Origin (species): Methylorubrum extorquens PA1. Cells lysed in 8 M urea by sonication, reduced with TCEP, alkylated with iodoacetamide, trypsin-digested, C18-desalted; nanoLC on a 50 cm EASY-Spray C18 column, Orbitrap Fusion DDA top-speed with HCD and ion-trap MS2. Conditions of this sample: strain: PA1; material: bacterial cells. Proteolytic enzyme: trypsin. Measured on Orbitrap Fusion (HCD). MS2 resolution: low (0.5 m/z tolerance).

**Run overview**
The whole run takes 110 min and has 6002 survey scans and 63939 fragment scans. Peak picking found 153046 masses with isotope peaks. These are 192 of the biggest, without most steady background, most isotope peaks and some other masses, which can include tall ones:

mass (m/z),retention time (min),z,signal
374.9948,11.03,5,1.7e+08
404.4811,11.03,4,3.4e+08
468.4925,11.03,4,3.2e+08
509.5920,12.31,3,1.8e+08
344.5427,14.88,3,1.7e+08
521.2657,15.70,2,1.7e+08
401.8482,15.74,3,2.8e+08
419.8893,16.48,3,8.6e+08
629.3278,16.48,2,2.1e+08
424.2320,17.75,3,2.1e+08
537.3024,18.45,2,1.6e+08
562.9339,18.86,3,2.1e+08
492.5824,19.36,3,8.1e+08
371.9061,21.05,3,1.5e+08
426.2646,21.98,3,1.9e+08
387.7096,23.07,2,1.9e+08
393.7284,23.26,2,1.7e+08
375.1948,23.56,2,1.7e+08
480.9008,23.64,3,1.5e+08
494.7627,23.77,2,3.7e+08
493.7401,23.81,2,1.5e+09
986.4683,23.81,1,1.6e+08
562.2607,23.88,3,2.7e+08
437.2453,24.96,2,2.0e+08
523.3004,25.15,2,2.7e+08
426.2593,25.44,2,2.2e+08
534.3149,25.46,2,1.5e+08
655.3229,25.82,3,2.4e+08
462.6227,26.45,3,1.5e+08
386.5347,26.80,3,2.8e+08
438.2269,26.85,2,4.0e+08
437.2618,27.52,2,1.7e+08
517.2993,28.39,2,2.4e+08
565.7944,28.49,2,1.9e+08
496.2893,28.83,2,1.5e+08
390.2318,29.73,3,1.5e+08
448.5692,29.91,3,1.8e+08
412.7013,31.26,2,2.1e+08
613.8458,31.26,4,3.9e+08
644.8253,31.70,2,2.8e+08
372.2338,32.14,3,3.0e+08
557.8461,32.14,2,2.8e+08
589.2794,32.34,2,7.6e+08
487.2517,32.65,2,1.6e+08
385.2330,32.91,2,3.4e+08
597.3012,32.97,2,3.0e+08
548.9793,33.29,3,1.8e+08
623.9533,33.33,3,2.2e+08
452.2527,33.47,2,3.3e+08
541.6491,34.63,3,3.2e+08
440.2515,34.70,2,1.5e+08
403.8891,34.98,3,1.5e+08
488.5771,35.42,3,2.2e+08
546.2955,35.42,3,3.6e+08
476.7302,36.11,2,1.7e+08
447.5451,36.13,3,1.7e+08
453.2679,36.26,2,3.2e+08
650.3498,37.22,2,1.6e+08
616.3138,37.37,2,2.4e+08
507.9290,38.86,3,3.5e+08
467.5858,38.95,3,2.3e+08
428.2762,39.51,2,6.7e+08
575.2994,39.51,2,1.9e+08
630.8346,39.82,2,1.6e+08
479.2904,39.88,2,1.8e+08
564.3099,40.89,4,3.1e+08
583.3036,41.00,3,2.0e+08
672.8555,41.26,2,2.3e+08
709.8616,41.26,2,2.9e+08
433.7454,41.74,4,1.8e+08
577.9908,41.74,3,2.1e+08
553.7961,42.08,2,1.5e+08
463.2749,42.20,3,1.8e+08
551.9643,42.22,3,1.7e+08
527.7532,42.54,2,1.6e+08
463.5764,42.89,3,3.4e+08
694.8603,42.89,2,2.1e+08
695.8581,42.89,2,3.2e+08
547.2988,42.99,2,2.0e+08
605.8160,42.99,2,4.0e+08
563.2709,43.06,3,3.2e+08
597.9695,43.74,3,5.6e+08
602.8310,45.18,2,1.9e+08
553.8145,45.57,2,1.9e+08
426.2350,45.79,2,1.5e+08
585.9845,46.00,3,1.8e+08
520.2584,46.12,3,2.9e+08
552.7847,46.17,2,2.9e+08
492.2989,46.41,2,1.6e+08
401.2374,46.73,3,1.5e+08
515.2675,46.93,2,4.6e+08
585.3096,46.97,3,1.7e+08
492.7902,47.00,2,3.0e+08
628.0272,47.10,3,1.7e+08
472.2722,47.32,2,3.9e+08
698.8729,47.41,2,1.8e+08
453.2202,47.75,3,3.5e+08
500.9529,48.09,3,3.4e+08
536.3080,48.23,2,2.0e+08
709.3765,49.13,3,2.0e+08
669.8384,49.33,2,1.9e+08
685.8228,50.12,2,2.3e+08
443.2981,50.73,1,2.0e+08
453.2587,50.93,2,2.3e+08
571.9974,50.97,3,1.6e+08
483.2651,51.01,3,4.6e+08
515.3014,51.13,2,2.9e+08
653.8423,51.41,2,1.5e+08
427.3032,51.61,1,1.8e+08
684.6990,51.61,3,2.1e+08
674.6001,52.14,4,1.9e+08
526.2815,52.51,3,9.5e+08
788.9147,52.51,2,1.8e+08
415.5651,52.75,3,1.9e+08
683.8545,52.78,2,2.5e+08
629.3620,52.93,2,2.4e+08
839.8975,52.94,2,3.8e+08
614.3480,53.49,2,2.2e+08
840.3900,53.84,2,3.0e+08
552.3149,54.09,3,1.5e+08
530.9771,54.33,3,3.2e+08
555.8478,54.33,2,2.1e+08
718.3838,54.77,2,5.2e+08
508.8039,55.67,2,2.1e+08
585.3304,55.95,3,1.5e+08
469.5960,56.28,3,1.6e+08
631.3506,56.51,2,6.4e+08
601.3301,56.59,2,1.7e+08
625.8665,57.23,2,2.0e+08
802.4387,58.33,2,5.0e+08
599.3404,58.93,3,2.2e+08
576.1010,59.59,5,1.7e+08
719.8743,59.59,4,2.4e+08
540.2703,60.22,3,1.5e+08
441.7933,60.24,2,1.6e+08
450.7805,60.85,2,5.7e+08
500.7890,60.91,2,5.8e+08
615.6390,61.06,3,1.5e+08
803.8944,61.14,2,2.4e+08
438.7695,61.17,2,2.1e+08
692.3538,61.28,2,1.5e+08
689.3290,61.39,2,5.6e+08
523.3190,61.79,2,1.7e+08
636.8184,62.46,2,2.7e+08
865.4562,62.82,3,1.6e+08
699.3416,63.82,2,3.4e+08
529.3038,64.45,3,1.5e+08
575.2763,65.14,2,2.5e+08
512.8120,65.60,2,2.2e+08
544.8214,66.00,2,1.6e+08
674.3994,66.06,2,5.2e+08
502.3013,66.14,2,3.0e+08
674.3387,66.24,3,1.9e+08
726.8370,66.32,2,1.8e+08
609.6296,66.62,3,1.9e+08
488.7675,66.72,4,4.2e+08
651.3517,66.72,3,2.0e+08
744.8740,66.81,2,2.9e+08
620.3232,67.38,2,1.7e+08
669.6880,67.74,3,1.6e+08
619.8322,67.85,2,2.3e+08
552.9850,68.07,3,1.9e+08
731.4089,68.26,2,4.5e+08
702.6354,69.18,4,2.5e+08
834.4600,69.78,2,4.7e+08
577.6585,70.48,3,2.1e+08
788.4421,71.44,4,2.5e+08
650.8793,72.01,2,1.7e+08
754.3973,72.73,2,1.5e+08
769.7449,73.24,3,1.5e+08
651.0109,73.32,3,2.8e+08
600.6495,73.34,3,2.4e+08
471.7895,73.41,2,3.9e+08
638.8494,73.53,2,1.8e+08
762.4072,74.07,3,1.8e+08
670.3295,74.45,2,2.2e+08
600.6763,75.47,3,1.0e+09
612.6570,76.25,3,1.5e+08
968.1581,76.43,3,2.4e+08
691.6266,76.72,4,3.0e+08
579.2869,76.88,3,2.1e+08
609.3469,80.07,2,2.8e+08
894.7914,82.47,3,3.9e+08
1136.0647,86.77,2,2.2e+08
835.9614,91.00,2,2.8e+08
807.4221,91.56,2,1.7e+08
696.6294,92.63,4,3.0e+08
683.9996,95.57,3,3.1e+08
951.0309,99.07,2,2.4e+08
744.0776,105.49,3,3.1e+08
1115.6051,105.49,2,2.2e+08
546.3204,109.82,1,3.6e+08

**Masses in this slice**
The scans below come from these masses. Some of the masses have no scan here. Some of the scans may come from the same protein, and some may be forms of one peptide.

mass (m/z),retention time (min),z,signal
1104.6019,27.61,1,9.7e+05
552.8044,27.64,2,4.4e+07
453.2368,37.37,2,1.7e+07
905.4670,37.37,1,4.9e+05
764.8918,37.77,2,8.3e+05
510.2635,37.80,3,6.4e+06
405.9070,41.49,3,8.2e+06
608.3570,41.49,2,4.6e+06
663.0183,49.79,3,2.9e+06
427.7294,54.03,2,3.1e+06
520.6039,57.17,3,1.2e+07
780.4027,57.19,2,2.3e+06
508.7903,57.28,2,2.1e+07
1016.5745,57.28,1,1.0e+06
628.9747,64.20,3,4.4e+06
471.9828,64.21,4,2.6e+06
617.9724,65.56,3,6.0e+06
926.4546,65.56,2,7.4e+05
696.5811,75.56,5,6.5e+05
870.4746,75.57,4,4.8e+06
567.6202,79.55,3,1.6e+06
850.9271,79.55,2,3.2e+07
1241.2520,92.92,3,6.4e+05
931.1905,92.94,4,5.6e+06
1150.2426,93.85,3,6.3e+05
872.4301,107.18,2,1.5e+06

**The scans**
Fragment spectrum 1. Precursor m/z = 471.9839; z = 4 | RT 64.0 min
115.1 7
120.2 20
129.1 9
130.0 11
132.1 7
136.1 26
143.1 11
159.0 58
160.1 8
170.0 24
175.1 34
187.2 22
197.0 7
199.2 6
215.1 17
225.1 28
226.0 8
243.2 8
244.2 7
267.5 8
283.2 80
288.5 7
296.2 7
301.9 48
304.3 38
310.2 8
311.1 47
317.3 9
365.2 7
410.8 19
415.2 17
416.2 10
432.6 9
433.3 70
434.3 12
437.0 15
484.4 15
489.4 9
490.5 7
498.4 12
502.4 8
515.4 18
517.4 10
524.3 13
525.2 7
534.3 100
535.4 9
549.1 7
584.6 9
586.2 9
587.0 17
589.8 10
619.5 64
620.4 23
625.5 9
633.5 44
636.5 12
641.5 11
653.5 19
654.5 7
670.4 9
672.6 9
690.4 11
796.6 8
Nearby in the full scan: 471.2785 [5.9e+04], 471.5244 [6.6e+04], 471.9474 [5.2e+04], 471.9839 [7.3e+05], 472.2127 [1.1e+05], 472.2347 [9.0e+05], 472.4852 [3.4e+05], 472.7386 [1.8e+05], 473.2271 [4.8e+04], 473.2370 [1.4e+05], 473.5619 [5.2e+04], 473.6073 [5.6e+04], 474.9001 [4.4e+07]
Peak assignments: y1 175.1; y2 304.3; y3 433.3; y4 619.5; y4^2 310.2; y5 690.4; y8^2 502.4; b2 225.1; b3 296.2; b5 524.3; b6 653.5; b9^2 498.4; y3-H2O 415.2; immonium W 159.0; y3 isotope 434.3; y4 isotope 620.4; b6 isotope 654.5
Candidate: SHADLEKTIEAAWEER
Match confidence: 0.99

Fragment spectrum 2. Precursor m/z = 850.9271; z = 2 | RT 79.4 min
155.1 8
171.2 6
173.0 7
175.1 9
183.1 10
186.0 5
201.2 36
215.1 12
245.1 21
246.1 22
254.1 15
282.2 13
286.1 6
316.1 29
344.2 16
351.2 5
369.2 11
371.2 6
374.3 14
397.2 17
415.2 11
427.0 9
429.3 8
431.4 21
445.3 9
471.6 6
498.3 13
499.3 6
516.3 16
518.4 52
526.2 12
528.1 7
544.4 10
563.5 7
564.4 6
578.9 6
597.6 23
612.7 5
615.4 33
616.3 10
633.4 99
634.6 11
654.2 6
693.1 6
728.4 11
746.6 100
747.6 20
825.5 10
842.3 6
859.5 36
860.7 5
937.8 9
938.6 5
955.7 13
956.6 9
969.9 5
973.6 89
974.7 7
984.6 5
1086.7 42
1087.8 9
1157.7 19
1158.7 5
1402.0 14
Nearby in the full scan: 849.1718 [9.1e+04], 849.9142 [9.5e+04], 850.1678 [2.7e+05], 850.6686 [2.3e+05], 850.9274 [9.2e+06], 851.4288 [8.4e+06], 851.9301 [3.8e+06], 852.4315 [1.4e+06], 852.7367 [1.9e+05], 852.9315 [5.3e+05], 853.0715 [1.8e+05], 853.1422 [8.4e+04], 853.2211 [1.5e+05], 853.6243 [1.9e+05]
Peak assignments: y1 175.1; y2 246.1; y3 374.3; y4 431.4; y5 518.4; y6 633.4; y7 746.6; y8 859.5; y9 973.6; y10 1086.7; y11 1157.7; y13 1402.0; b2 201.2; b4 415.2; b5 544.4; b6 615.4; b7 728.4; b2-H2O 183.1; b3-H2O 282.2; b4-H2O 397.2; b5-H2O 526.2; b8-NH3 825.5; a5 516.3; b9 or y9-H2O 955.7; precursor-H2O^2 842.3; y6 isotope 634.6; y7 isotope 747.6; y8 isotope 860.7; y9 isotope 974.7; y10 isotope 1087.8; y11 isotope 1158.7
Candidate: EAVDEALNLLDSGQAR
Match confidence: 0.99

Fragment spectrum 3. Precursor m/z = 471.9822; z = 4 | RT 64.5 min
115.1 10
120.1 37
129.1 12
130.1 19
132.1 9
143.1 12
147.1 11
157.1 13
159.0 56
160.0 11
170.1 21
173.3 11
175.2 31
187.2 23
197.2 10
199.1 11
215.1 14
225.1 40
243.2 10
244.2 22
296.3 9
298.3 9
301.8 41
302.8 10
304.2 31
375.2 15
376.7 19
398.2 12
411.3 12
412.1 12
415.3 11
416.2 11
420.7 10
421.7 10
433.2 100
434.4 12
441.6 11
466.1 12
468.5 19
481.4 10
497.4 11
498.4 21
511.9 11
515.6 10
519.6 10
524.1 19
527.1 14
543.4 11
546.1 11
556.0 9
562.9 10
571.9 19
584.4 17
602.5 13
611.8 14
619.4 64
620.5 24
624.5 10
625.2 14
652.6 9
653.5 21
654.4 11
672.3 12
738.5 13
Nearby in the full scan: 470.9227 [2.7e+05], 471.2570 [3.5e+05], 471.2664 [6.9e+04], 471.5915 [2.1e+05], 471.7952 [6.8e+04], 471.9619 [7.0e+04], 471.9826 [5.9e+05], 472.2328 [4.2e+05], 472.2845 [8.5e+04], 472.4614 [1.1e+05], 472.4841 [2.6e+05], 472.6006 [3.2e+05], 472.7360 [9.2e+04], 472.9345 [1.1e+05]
Same precursor as scan 1 and at about the same time. The peaks in common include that scan's b2, b9^2, y1, y2, y3 and y4.
Peak assignments: y1 175.2; y2 304.2; y3 433.2; y4 619.4; b2 225.1; b4 411.3; b9^2 498.4; b10^2 562.9; a2 197.2; immonium W 159.0; y3 isotope 434.4; y4 isotope 620.5
Candidate: SHADLEKTIEAAWEER
Match confidence: 0.99

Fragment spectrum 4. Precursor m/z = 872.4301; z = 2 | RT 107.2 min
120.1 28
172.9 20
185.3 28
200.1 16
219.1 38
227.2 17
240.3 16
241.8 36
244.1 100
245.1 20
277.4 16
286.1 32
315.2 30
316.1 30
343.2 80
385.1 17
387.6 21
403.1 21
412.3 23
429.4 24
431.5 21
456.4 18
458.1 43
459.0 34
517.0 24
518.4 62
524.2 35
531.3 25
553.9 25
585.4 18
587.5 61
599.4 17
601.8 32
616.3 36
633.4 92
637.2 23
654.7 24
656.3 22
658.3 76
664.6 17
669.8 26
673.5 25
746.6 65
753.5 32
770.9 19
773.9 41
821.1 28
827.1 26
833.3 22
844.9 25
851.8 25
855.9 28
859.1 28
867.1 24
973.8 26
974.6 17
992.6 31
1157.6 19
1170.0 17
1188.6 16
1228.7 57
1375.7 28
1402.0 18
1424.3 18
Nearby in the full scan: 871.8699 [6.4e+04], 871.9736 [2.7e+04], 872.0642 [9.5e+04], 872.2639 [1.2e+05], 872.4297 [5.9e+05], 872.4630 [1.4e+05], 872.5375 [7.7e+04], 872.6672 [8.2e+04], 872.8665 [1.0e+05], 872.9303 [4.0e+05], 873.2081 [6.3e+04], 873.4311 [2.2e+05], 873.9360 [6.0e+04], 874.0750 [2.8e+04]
Relative to scan 2, the neutral mass is about 43.01 Da heavier. Recurring here: scan 2's y4, y5, y6, y7, y9, y11 and y13. Shifted by that mass: that scan's b2 to 244.1, b4 to 458.1, b5 to 587.5, b6 to 658.3.
Peak assignments: y4 431.5; y5 518.4; y6 633.4; y7 746.6; y9 973.8; y11 1157.6; y13 1402.0; b1 172.9; b2 244.1; b3 343.2; b4 458.1; b5 587.5; b6 658.3; b7-H2O 753.5; a3 315.2
Candidate: [Carbamyl]-EAVDEALNLLDSGQAR
Match confidence: 0.90

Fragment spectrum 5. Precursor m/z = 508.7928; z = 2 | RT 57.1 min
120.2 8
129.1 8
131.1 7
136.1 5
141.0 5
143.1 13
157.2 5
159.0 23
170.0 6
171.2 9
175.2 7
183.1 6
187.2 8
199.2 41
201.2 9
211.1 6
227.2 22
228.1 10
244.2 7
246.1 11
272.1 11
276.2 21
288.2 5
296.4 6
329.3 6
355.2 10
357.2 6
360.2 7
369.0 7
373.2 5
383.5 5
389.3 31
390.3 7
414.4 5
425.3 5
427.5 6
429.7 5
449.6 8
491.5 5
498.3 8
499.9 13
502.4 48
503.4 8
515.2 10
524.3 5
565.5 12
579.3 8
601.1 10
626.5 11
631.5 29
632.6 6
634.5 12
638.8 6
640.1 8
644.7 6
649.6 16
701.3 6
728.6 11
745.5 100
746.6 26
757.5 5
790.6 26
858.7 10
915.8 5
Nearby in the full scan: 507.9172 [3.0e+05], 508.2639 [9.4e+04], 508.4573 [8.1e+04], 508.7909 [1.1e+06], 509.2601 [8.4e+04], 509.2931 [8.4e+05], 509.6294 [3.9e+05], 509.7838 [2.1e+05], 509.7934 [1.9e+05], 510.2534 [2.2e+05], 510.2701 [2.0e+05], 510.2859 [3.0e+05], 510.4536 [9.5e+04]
Peak assignments: y1 120.2; y2 276.2; y3 389.3; y4 502.4; y5 631.5; y6 745.5; y6^2 373.2; y7 858.7; b2 159.0; b3 272.1; b5 515.2; b2-H2O 141.0; b5-NH3 498.3; a2 131.1; a3 244.2; b8^2 or y8-H2O^2 449.6; precursor-H2O^2 499.9; y3 isotope 390.3; y4 isotope 503.4; y5 isotope 632.6; y6 isotope 746.6
Candidate: TGINELLRT
Match confidence: 0.99

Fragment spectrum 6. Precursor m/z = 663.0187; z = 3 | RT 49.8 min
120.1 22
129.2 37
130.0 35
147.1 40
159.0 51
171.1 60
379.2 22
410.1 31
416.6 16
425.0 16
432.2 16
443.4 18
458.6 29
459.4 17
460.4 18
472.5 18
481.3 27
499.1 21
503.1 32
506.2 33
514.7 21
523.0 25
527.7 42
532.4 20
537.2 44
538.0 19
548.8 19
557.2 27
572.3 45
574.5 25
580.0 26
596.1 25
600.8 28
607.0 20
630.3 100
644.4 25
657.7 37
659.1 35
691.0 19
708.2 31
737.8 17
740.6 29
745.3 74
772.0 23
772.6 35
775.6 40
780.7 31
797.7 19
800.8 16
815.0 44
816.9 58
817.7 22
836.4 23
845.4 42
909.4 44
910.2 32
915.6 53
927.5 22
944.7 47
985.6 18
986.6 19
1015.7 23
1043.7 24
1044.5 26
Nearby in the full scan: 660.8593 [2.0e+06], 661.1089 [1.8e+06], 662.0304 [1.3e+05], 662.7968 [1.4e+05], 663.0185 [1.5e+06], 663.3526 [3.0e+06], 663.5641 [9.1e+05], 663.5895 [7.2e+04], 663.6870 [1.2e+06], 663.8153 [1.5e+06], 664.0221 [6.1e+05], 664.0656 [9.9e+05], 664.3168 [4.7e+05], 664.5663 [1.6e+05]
Peak assignments: y1 147.1; y4 574.5; y7 915.6; y7^2 458.6; y8 1043.7; y10^2 659.1; y12^2 745.3; y13^2 780.7; y15^2 909.4; y16^2 944.7; y16^3 630.3; b2 171.1; b10^2 537.2; b14^2 800.8; y1-H2O 129.2; b5-H2O 481.3; immonium W 159.0
Candidate: VAEKAGDSWQVNQWLKK
Match confidence: 0.99

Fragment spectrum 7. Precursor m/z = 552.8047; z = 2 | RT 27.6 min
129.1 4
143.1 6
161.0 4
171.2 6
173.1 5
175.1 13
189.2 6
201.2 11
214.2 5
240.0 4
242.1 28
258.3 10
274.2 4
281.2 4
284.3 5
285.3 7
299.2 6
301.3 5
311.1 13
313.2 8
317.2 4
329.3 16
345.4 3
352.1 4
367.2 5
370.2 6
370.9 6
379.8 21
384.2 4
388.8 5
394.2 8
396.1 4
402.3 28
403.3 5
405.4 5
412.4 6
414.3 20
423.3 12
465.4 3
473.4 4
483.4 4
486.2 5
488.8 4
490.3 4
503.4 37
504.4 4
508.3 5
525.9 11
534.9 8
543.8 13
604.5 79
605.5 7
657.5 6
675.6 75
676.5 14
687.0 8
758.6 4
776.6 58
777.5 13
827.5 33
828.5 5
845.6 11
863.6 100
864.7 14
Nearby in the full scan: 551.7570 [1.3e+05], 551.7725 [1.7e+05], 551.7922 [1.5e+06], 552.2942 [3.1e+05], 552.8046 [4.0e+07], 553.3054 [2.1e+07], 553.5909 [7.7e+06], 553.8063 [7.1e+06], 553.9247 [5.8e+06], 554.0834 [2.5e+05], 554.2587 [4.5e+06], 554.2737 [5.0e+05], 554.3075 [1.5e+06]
Peak assignments: y2 274.2; y3 345.4; y4 402.3; y5 503.4; y6 604.5; y7 675.6; y8 776.6; y8^2 388.8; y9 863.6; b2 129.1; b3 242.1; b4 329.3; y7-H2O 657.5; y8-H2O 758.6; y8-H2O^2 379.8; y9-H2O 845.6; y9-H2O^2 423.3; b5-H2O 412.4; b6-H2O 483.4; a3 214.2; a4 301.3; a6 473.4; precursor-H2O^2 543.8; y4 isotope 403.3; y5 isotope 504.4; y6 isotope 605.5; y7 isotope 676.5; y8 isotope 777.5; y9 isotope 864.7
Candidate: AGISTATTGAVR
Match confidence: 0.99

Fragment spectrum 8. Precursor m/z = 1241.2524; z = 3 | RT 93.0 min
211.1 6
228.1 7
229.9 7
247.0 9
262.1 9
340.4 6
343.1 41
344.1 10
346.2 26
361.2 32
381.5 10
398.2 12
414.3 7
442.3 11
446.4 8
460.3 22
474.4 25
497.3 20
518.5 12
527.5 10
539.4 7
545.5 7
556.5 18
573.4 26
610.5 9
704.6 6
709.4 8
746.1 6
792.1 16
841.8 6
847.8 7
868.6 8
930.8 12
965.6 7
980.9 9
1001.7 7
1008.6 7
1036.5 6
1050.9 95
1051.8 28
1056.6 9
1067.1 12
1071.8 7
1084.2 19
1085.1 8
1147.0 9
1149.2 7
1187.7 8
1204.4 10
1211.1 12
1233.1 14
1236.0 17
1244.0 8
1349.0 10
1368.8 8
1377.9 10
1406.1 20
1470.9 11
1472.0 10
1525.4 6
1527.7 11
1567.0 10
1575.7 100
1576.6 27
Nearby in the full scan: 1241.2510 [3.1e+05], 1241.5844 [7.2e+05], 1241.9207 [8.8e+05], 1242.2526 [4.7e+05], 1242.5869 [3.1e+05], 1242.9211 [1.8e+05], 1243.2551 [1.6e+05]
Peak assignments: y13^2 792.1; y14^2 841.8; y17^3 704.6; y18^2 1149.2; y26^3 980.9; y28^2 1575.7; y28^3 1050.9; b2 228.1; b3 343.1; b4 474.4; b5 573.4; b2-NH3 211.1; a4 446.4; a5 545.5; y23^2 or b25-H2O^2 1349.0; y25^2 or b26-H2O^2 1406.1
Candidate: LNDMVPIEGGPGSSAWWDKVPSKFDNWGEAEFR
Match confidence: 0.90

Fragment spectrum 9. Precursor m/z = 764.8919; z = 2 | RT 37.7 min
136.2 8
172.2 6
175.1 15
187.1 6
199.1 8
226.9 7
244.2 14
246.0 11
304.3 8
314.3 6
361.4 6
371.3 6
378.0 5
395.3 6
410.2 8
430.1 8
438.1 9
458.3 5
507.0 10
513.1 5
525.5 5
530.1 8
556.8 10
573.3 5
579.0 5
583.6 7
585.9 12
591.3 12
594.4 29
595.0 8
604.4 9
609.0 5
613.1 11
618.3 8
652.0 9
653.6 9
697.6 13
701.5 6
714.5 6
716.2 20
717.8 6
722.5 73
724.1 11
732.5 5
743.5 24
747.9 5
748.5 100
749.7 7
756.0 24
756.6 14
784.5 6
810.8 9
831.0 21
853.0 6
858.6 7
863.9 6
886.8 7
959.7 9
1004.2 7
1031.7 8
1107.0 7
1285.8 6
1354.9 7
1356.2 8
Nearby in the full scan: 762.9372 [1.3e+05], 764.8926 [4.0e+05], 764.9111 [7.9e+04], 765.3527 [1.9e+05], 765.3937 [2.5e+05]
Peak assignments: y1 175.1; y3 395.3; y10^2 594.4; y11^2 652.0; b12 1354.9; a2 199.1; a3 314.3; precursor-H2O^2 756.0; immonium Y 136.2
Candidate: IIDRTTGETFYGR
Match confidence: 0.99

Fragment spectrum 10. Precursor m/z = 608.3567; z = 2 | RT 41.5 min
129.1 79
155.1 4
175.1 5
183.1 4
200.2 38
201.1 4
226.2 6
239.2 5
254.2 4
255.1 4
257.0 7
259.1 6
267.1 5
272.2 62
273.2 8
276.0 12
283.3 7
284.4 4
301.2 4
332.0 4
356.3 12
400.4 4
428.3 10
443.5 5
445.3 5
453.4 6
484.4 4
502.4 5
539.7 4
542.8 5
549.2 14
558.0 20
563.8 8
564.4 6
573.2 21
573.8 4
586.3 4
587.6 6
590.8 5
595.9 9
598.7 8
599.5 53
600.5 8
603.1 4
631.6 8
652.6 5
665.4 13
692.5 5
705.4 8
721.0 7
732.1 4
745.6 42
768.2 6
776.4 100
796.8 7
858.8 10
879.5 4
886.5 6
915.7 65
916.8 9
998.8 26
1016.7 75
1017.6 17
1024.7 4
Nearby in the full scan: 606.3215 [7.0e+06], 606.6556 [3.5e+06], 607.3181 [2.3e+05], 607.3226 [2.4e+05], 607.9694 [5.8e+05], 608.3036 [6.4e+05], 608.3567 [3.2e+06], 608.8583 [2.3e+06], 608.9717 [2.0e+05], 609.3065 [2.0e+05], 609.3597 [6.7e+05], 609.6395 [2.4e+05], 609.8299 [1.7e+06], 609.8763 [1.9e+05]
Relative to scan 5, the neutral mass is about 199.13 Da heavier. Recurring here: that scan's y2, y4, y5, y6 and y7.
Peak assignments: y2 276.0; y4 502.4; y5 631.6; y6 745.6; y7 858.8; y8 915.7; y9 1016.7; y10^2 573.2; b2 200.2; b10^2 549.2; y4-H2O 484.4; y9-H2O 998.8; b2-NH3 183.1; b3-H2O 283.3; b5-H2O 453.4; precursor-H2O^2 599.5; y8 isotope 916.8; y9 isotope 1017.6
Candidate: AKTGINELLRT
Match confidence: 0.99

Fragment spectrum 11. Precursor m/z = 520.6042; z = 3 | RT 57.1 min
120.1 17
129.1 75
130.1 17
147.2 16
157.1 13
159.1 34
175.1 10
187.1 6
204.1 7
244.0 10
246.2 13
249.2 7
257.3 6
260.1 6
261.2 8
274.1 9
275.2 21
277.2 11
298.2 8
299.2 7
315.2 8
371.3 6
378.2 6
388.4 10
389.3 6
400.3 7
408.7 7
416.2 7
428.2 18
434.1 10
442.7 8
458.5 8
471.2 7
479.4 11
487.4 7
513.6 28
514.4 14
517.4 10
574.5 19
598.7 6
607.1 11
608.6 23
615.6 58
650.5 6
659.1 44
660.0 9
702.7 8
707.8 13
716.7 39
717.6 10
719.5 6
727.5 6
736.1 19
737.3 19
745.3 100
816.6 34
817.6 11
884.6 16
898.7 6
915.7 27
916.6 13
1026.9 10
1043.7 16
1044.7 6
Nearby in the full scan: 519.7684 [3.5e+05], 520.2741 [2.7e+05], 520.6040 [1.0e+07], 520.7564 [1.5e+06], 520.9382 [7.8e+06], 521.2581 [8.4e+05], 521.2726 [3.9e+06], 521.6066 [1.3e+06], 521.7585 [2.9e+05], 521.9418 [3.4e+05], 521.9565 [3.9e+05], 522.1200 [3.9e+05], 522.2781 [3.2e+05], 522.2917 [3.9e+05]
Against scan 6, the neutral mass is about 427.24 Da lighter. Recurring here: scan 6's y1, y4, y7, y7^2, y8, y10^2 and y12^2.
Peak assignments: y1 147.2; y2 275.2; y3 388.4; y4 574.5; y5 702.7; y6 816.6; y6^2 408.7; y7 915.7; y7^2 458.5; y8 1043.7; y9^2 615.6; y10^2 659.1; y11^2 716.7; y12^2 745.3; b2 129.1; b3 244.0; b5 517.4; y2-H2O 257.3; y3-NH3 371.3; y12-H2O^2 736.1; b7-NH3 727.5; b12^2 or y11-H2O^2 707.8; immonium W 159.1; y6 isotope 817.6; y7 isotope 916.6; y8 isotope 1044.7
Candidate: AGDSWQVNQWLKK
Match confidence: 0.99

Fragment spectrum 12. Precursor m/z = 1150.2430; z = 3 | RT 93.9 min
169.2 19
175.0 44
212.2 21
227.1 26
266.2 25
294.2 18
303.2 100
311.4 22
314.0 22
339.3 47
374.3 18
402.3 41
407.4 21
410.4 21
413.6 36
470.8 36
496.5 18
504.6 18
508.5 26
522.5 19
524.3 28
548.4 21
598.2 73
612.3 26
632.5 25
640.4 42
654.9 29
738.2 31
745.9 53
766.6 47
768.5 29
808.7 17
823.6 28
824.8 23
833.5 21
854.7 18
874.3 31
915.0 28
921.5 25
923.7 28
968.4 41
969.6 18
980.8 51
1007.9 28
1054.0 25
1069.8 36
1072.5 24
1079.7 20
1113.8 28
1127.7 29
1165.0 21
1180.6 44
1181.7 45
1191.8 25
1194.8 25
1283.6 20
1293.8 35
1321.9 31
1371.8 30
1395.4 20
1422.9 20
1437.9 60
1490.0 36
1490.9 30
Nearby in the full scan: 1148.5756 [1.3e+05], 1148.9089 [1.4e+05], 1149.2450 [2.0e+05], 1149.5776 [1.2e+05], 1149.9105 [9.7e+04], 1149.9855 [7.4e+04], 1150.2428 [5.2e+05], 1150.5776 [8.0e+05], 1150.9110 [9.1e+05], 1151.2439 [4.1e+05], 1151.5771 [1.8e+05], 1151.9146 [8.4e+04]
Peak assignments: y1 175.0; y3 303.2; y4 402.3; y7 823.6; y10 1180.6; y11 1293.8; y13 1490.0; b5 612.3; b12^2 548.4; b13 1194.8; b13^2 598.2; b19^2 923.7; b20^2 980.8; b24^2 1191.8; y8-NH3 921.5; b22-H2O^2 1069.8; y13 isotope 1490.9
Candidate: NC[Carbamidomethyl]HISGGAGIAGVLEPLQANPVIIEDNC[Carbamidomethyl]FVGAR
Match confidence: 0.90

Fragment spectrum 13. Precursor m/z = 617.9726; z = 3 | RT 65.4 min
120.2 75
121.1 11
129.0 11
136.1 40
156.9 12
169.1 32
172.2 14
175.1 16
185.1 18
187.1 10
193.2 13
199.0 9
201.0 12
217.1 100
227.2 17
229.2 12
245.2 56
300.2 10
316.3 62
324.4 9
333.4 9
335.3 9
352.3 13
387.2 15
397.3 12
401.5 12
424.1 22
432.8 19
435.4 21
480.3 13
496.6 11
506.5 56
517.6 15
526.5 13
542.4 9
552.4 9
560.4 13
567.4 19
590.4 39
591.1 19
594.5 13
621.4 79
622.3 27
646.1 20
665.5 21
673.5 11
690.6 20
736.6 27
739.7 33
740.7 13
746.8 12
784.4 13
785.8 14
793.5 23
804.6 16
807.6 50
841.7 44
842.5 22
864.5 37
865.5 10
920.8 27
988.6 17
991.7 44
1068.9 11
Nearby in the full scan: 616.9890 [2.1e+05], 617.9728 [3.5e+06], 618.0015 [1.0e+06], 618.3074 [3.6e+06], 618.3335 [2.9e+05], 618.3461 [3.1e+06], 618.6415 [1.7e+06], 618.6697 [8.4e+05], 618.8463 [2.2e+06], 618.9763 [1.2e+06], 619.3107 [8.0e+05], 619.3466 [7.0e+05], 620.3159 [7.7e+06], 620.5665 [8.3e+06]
Peak assignments: y1 175.1; y3 435.4; y5 621.4; y6 784.4; y7 841.7; y8 988.6; b3 352.3; b4 480.3; b5 567.4; b7 793.5; b7^2 397.3; b8 864.5; b8^2 432.8; y4 or b9^2 506.5; immonium F 120.2; immonium Y 136.1; y5 isotope 622.3; y7 isotope 842.5; b8 isotope 865.5
Candidate: TIHQSPEAFGYDAFLR
Match confidence: 0.99

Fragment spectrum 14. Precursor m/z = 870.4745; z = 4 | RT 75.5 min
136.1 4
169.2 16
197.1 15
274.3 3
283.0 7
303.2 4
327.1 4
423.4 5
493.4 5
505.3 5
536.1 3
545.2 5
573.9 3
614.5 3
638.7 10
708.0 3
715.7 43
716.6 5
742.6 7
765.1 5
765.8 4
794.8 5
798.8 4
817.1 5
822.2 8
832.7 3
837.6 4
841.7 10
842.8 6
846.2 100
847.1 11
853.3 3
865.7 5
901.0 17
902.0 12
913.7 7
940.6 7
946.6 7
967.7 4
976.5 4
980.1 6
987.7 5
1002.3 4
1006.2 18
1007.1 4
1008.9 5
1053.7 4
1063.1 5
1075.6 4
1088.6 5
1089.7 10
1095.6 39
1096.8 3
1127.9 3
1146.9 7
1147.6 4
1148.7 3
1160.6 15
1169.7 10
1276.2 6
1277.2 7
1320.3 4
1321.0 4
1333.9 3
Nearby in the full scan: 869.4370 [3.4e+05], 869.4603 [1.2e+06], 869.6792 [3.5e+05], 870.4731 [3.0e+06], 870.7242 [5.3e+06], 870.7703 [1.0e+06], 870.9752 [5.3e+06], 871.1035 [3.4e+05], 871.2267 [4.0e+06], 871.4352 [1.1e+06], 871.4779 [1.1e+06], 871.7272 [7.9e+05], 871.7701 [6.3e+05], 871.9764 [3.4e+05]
Peak assignments: y2 303.2; y5 614.5; y7^2 423.4; y13^2 715.7; y22^2 1146.9; y25^2 1276.2; b2 197.1; b7 742.6; b8 841.7; y10-H2O 1160.6; b10-H2O 967.7; b12-H2O 1169.7; a2 169.2; y11^2 or y18^3 638.7; immonium Y 136.1; b8 isotope 842.8
Candidate: VPPYSVVVSGTTPGKPLPDGTPGPGLYC[Carbamidomethyl]AVIVKR
Match confidence: 0.90

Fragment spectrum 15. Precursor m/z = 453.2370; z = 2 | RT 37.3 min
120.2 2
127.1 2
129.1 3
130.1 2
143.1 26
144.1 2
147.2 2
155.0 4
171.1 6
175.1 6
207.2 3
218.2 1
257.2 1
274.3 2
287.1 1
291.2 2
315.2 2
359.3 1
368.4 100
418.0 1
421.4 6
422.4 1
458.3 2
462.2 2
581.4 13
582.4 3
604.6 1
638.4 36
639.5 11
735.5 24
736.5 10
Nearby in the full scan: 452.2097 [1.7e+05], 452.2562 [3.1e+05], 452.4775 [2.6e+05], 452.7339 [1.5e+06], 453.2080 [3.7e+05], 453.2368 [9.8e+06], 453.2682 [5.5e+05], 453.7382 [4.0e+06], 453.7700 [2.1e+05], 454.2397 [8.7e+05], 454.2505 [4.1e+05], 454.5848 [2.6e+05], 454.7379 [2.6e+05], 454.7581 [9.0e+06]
Peak assignments: y1 175.1; y2 274.3; y3 421.4; y4 581.4; y4^2 291.2; y5 638.4; y6 735.5; y6^2 368.4; b2 171.1; a2 143.1; immonium F 120.2; y3 isotope 422.4; y4 isotope 582.4; y5 isotope 639.5; y6 isotope 736.5
Candidate: AVPGC[Carbamidomethyl]FVR
Match confidence: 0.99

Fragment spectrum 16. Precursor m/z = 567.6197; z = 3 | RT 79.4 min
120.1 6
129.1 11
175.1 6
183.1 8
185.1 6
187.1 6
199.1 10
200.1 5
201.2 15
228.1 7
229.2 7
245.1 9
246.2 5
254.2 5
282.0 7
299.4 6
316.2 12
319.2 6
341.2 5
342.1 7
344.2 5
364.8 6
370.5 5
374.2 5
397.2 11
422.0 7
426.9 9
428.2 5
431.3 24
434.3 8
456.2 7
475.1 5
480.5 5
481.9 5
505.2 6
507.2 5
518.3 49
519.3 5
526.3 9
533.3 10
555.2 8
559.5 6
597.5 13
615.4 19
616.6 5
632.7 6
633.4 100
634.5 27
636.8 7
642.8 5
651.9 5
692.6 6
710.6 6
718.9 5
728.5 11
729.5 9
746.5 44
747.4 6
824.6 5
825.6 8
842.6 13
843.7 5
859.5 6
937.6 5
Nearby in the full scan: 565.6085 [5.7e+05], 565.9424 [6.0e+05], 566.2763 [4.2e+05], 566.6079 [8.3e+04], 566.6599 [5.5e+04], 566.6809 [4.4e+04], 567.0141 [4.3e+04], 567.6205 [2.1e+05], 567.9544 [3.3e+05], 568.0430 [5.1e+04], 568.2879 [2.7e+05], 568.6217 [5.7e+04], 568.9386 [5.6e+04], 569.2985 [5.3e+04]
The same neutral mass as scan 2, in a different charge state and at about the same time. Shared peaks include scan 2's b2, b6, y4, y5, y6, y7 and y8.
Peak assignments: y4 431.3; y5 518.3; y6 633.4; y7 746.5; y8 859.5; b2 201.2; b6 615.4; y2-NH3 229.2; b2-H2O 183.1; b4-H2O 397.2; b5-H2O 526.3; b9-H2O 937.6; b8 or y8-NH3 842.6; y5 isotope 519.3; b6 isotope 616.6; y6 isotope 634.5; y7 isotope 747.4
Candidate: EAVDEALNLLDSGQAR
Match confidence: 0.99

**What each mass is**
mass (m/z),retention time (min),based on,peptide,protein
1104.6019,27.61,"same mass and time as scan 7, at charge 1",AGISTATTGAVR,dapD
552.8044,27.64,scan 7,AGISTATTGAVR,dapD
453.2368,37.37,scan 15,AVPGC[Carbamidomethyl]FVR,dapD
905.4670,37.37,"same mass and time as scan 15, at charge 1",AVPGC[Carbamidomethyl]FVR,dapD
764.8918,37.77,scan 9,IIDRTTGETFYGR,dapD
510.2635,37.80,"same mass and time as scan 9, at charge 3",IIDRTTGETFYGR,dapD
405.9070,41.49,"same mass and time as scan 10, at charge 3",AKTGINELLRT,dapD
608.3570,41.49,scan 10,AKTGINELLRT,dapD
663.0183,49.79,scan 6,VAEKAGDSWQVNQWLKK,dapD
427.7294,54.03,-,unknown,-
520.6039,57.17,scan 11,AGDSWQVNQWLKK,dapD
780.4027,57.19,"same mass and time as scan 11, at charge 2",AGDSWQVNQWLKK,dapD
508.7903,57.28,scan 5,TGINELLRT,dapD
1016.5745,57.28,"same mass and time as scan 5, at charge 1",TGINELLRT,dapD
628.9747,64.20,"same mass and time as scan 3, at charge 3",SHADLEKTIEAAWEER,dapD
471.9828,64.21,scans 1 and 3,SHADLEKTIEAAWEER,dapD
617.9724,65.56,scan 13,TIHQSPEAFGYDAFLR,cysN
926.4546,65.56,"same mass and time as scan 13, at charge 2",TIHQSPEAFGYDAFLR,cysN
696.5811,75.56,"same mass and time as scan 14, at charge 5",VPPYSVVVSGTTPGKPLPDGTPGPGLYC[Carbamidomethyl]AVIVKR,dapD
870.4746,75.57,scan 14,VPPYSVVVSGTTPGKPLPDGTPGPGLYC[Carbamidomethyl]AVIVKR,dapD
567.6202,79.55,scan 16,EAVDEALNLLDSGQAR,dapD
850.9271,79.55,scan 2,EAVDEALNLLDSGQAR,dapD
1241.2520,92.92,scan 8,LNDMVPIEGGPGSSAWWDKVPSKFDNWGEAEFR,dapD
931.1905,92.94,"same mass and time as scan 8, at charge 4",LNDMVPIEGGPGSSAWWDKVPSKFDNWGEAEFR,dapD
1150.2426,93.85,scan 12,NC[Carbamidomethyl]HISGGAGIAGVLEPLQANPVIIEDNC[Carbamidomethyl]FVGAR,dapD
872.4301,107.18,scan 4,[Carbamyl]-EAVDEALNLLDSGQAR,dapD

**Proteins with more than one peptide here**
- Scans 1, 2, 3, 4, 5, 6, 7, 8, 9, 10, 11, 12, 14, 15 and 16: 12 peptides of 2,3,4,5-tetrahydropyridine-2,6-dicarboxylate N-succinyltransferase (dapD, A9W317, Methylorubrum extorquens). These scans cover residues 2-62, 70-102, 108-115, 158-190, 217-263 and 270-280 of its 280 residues.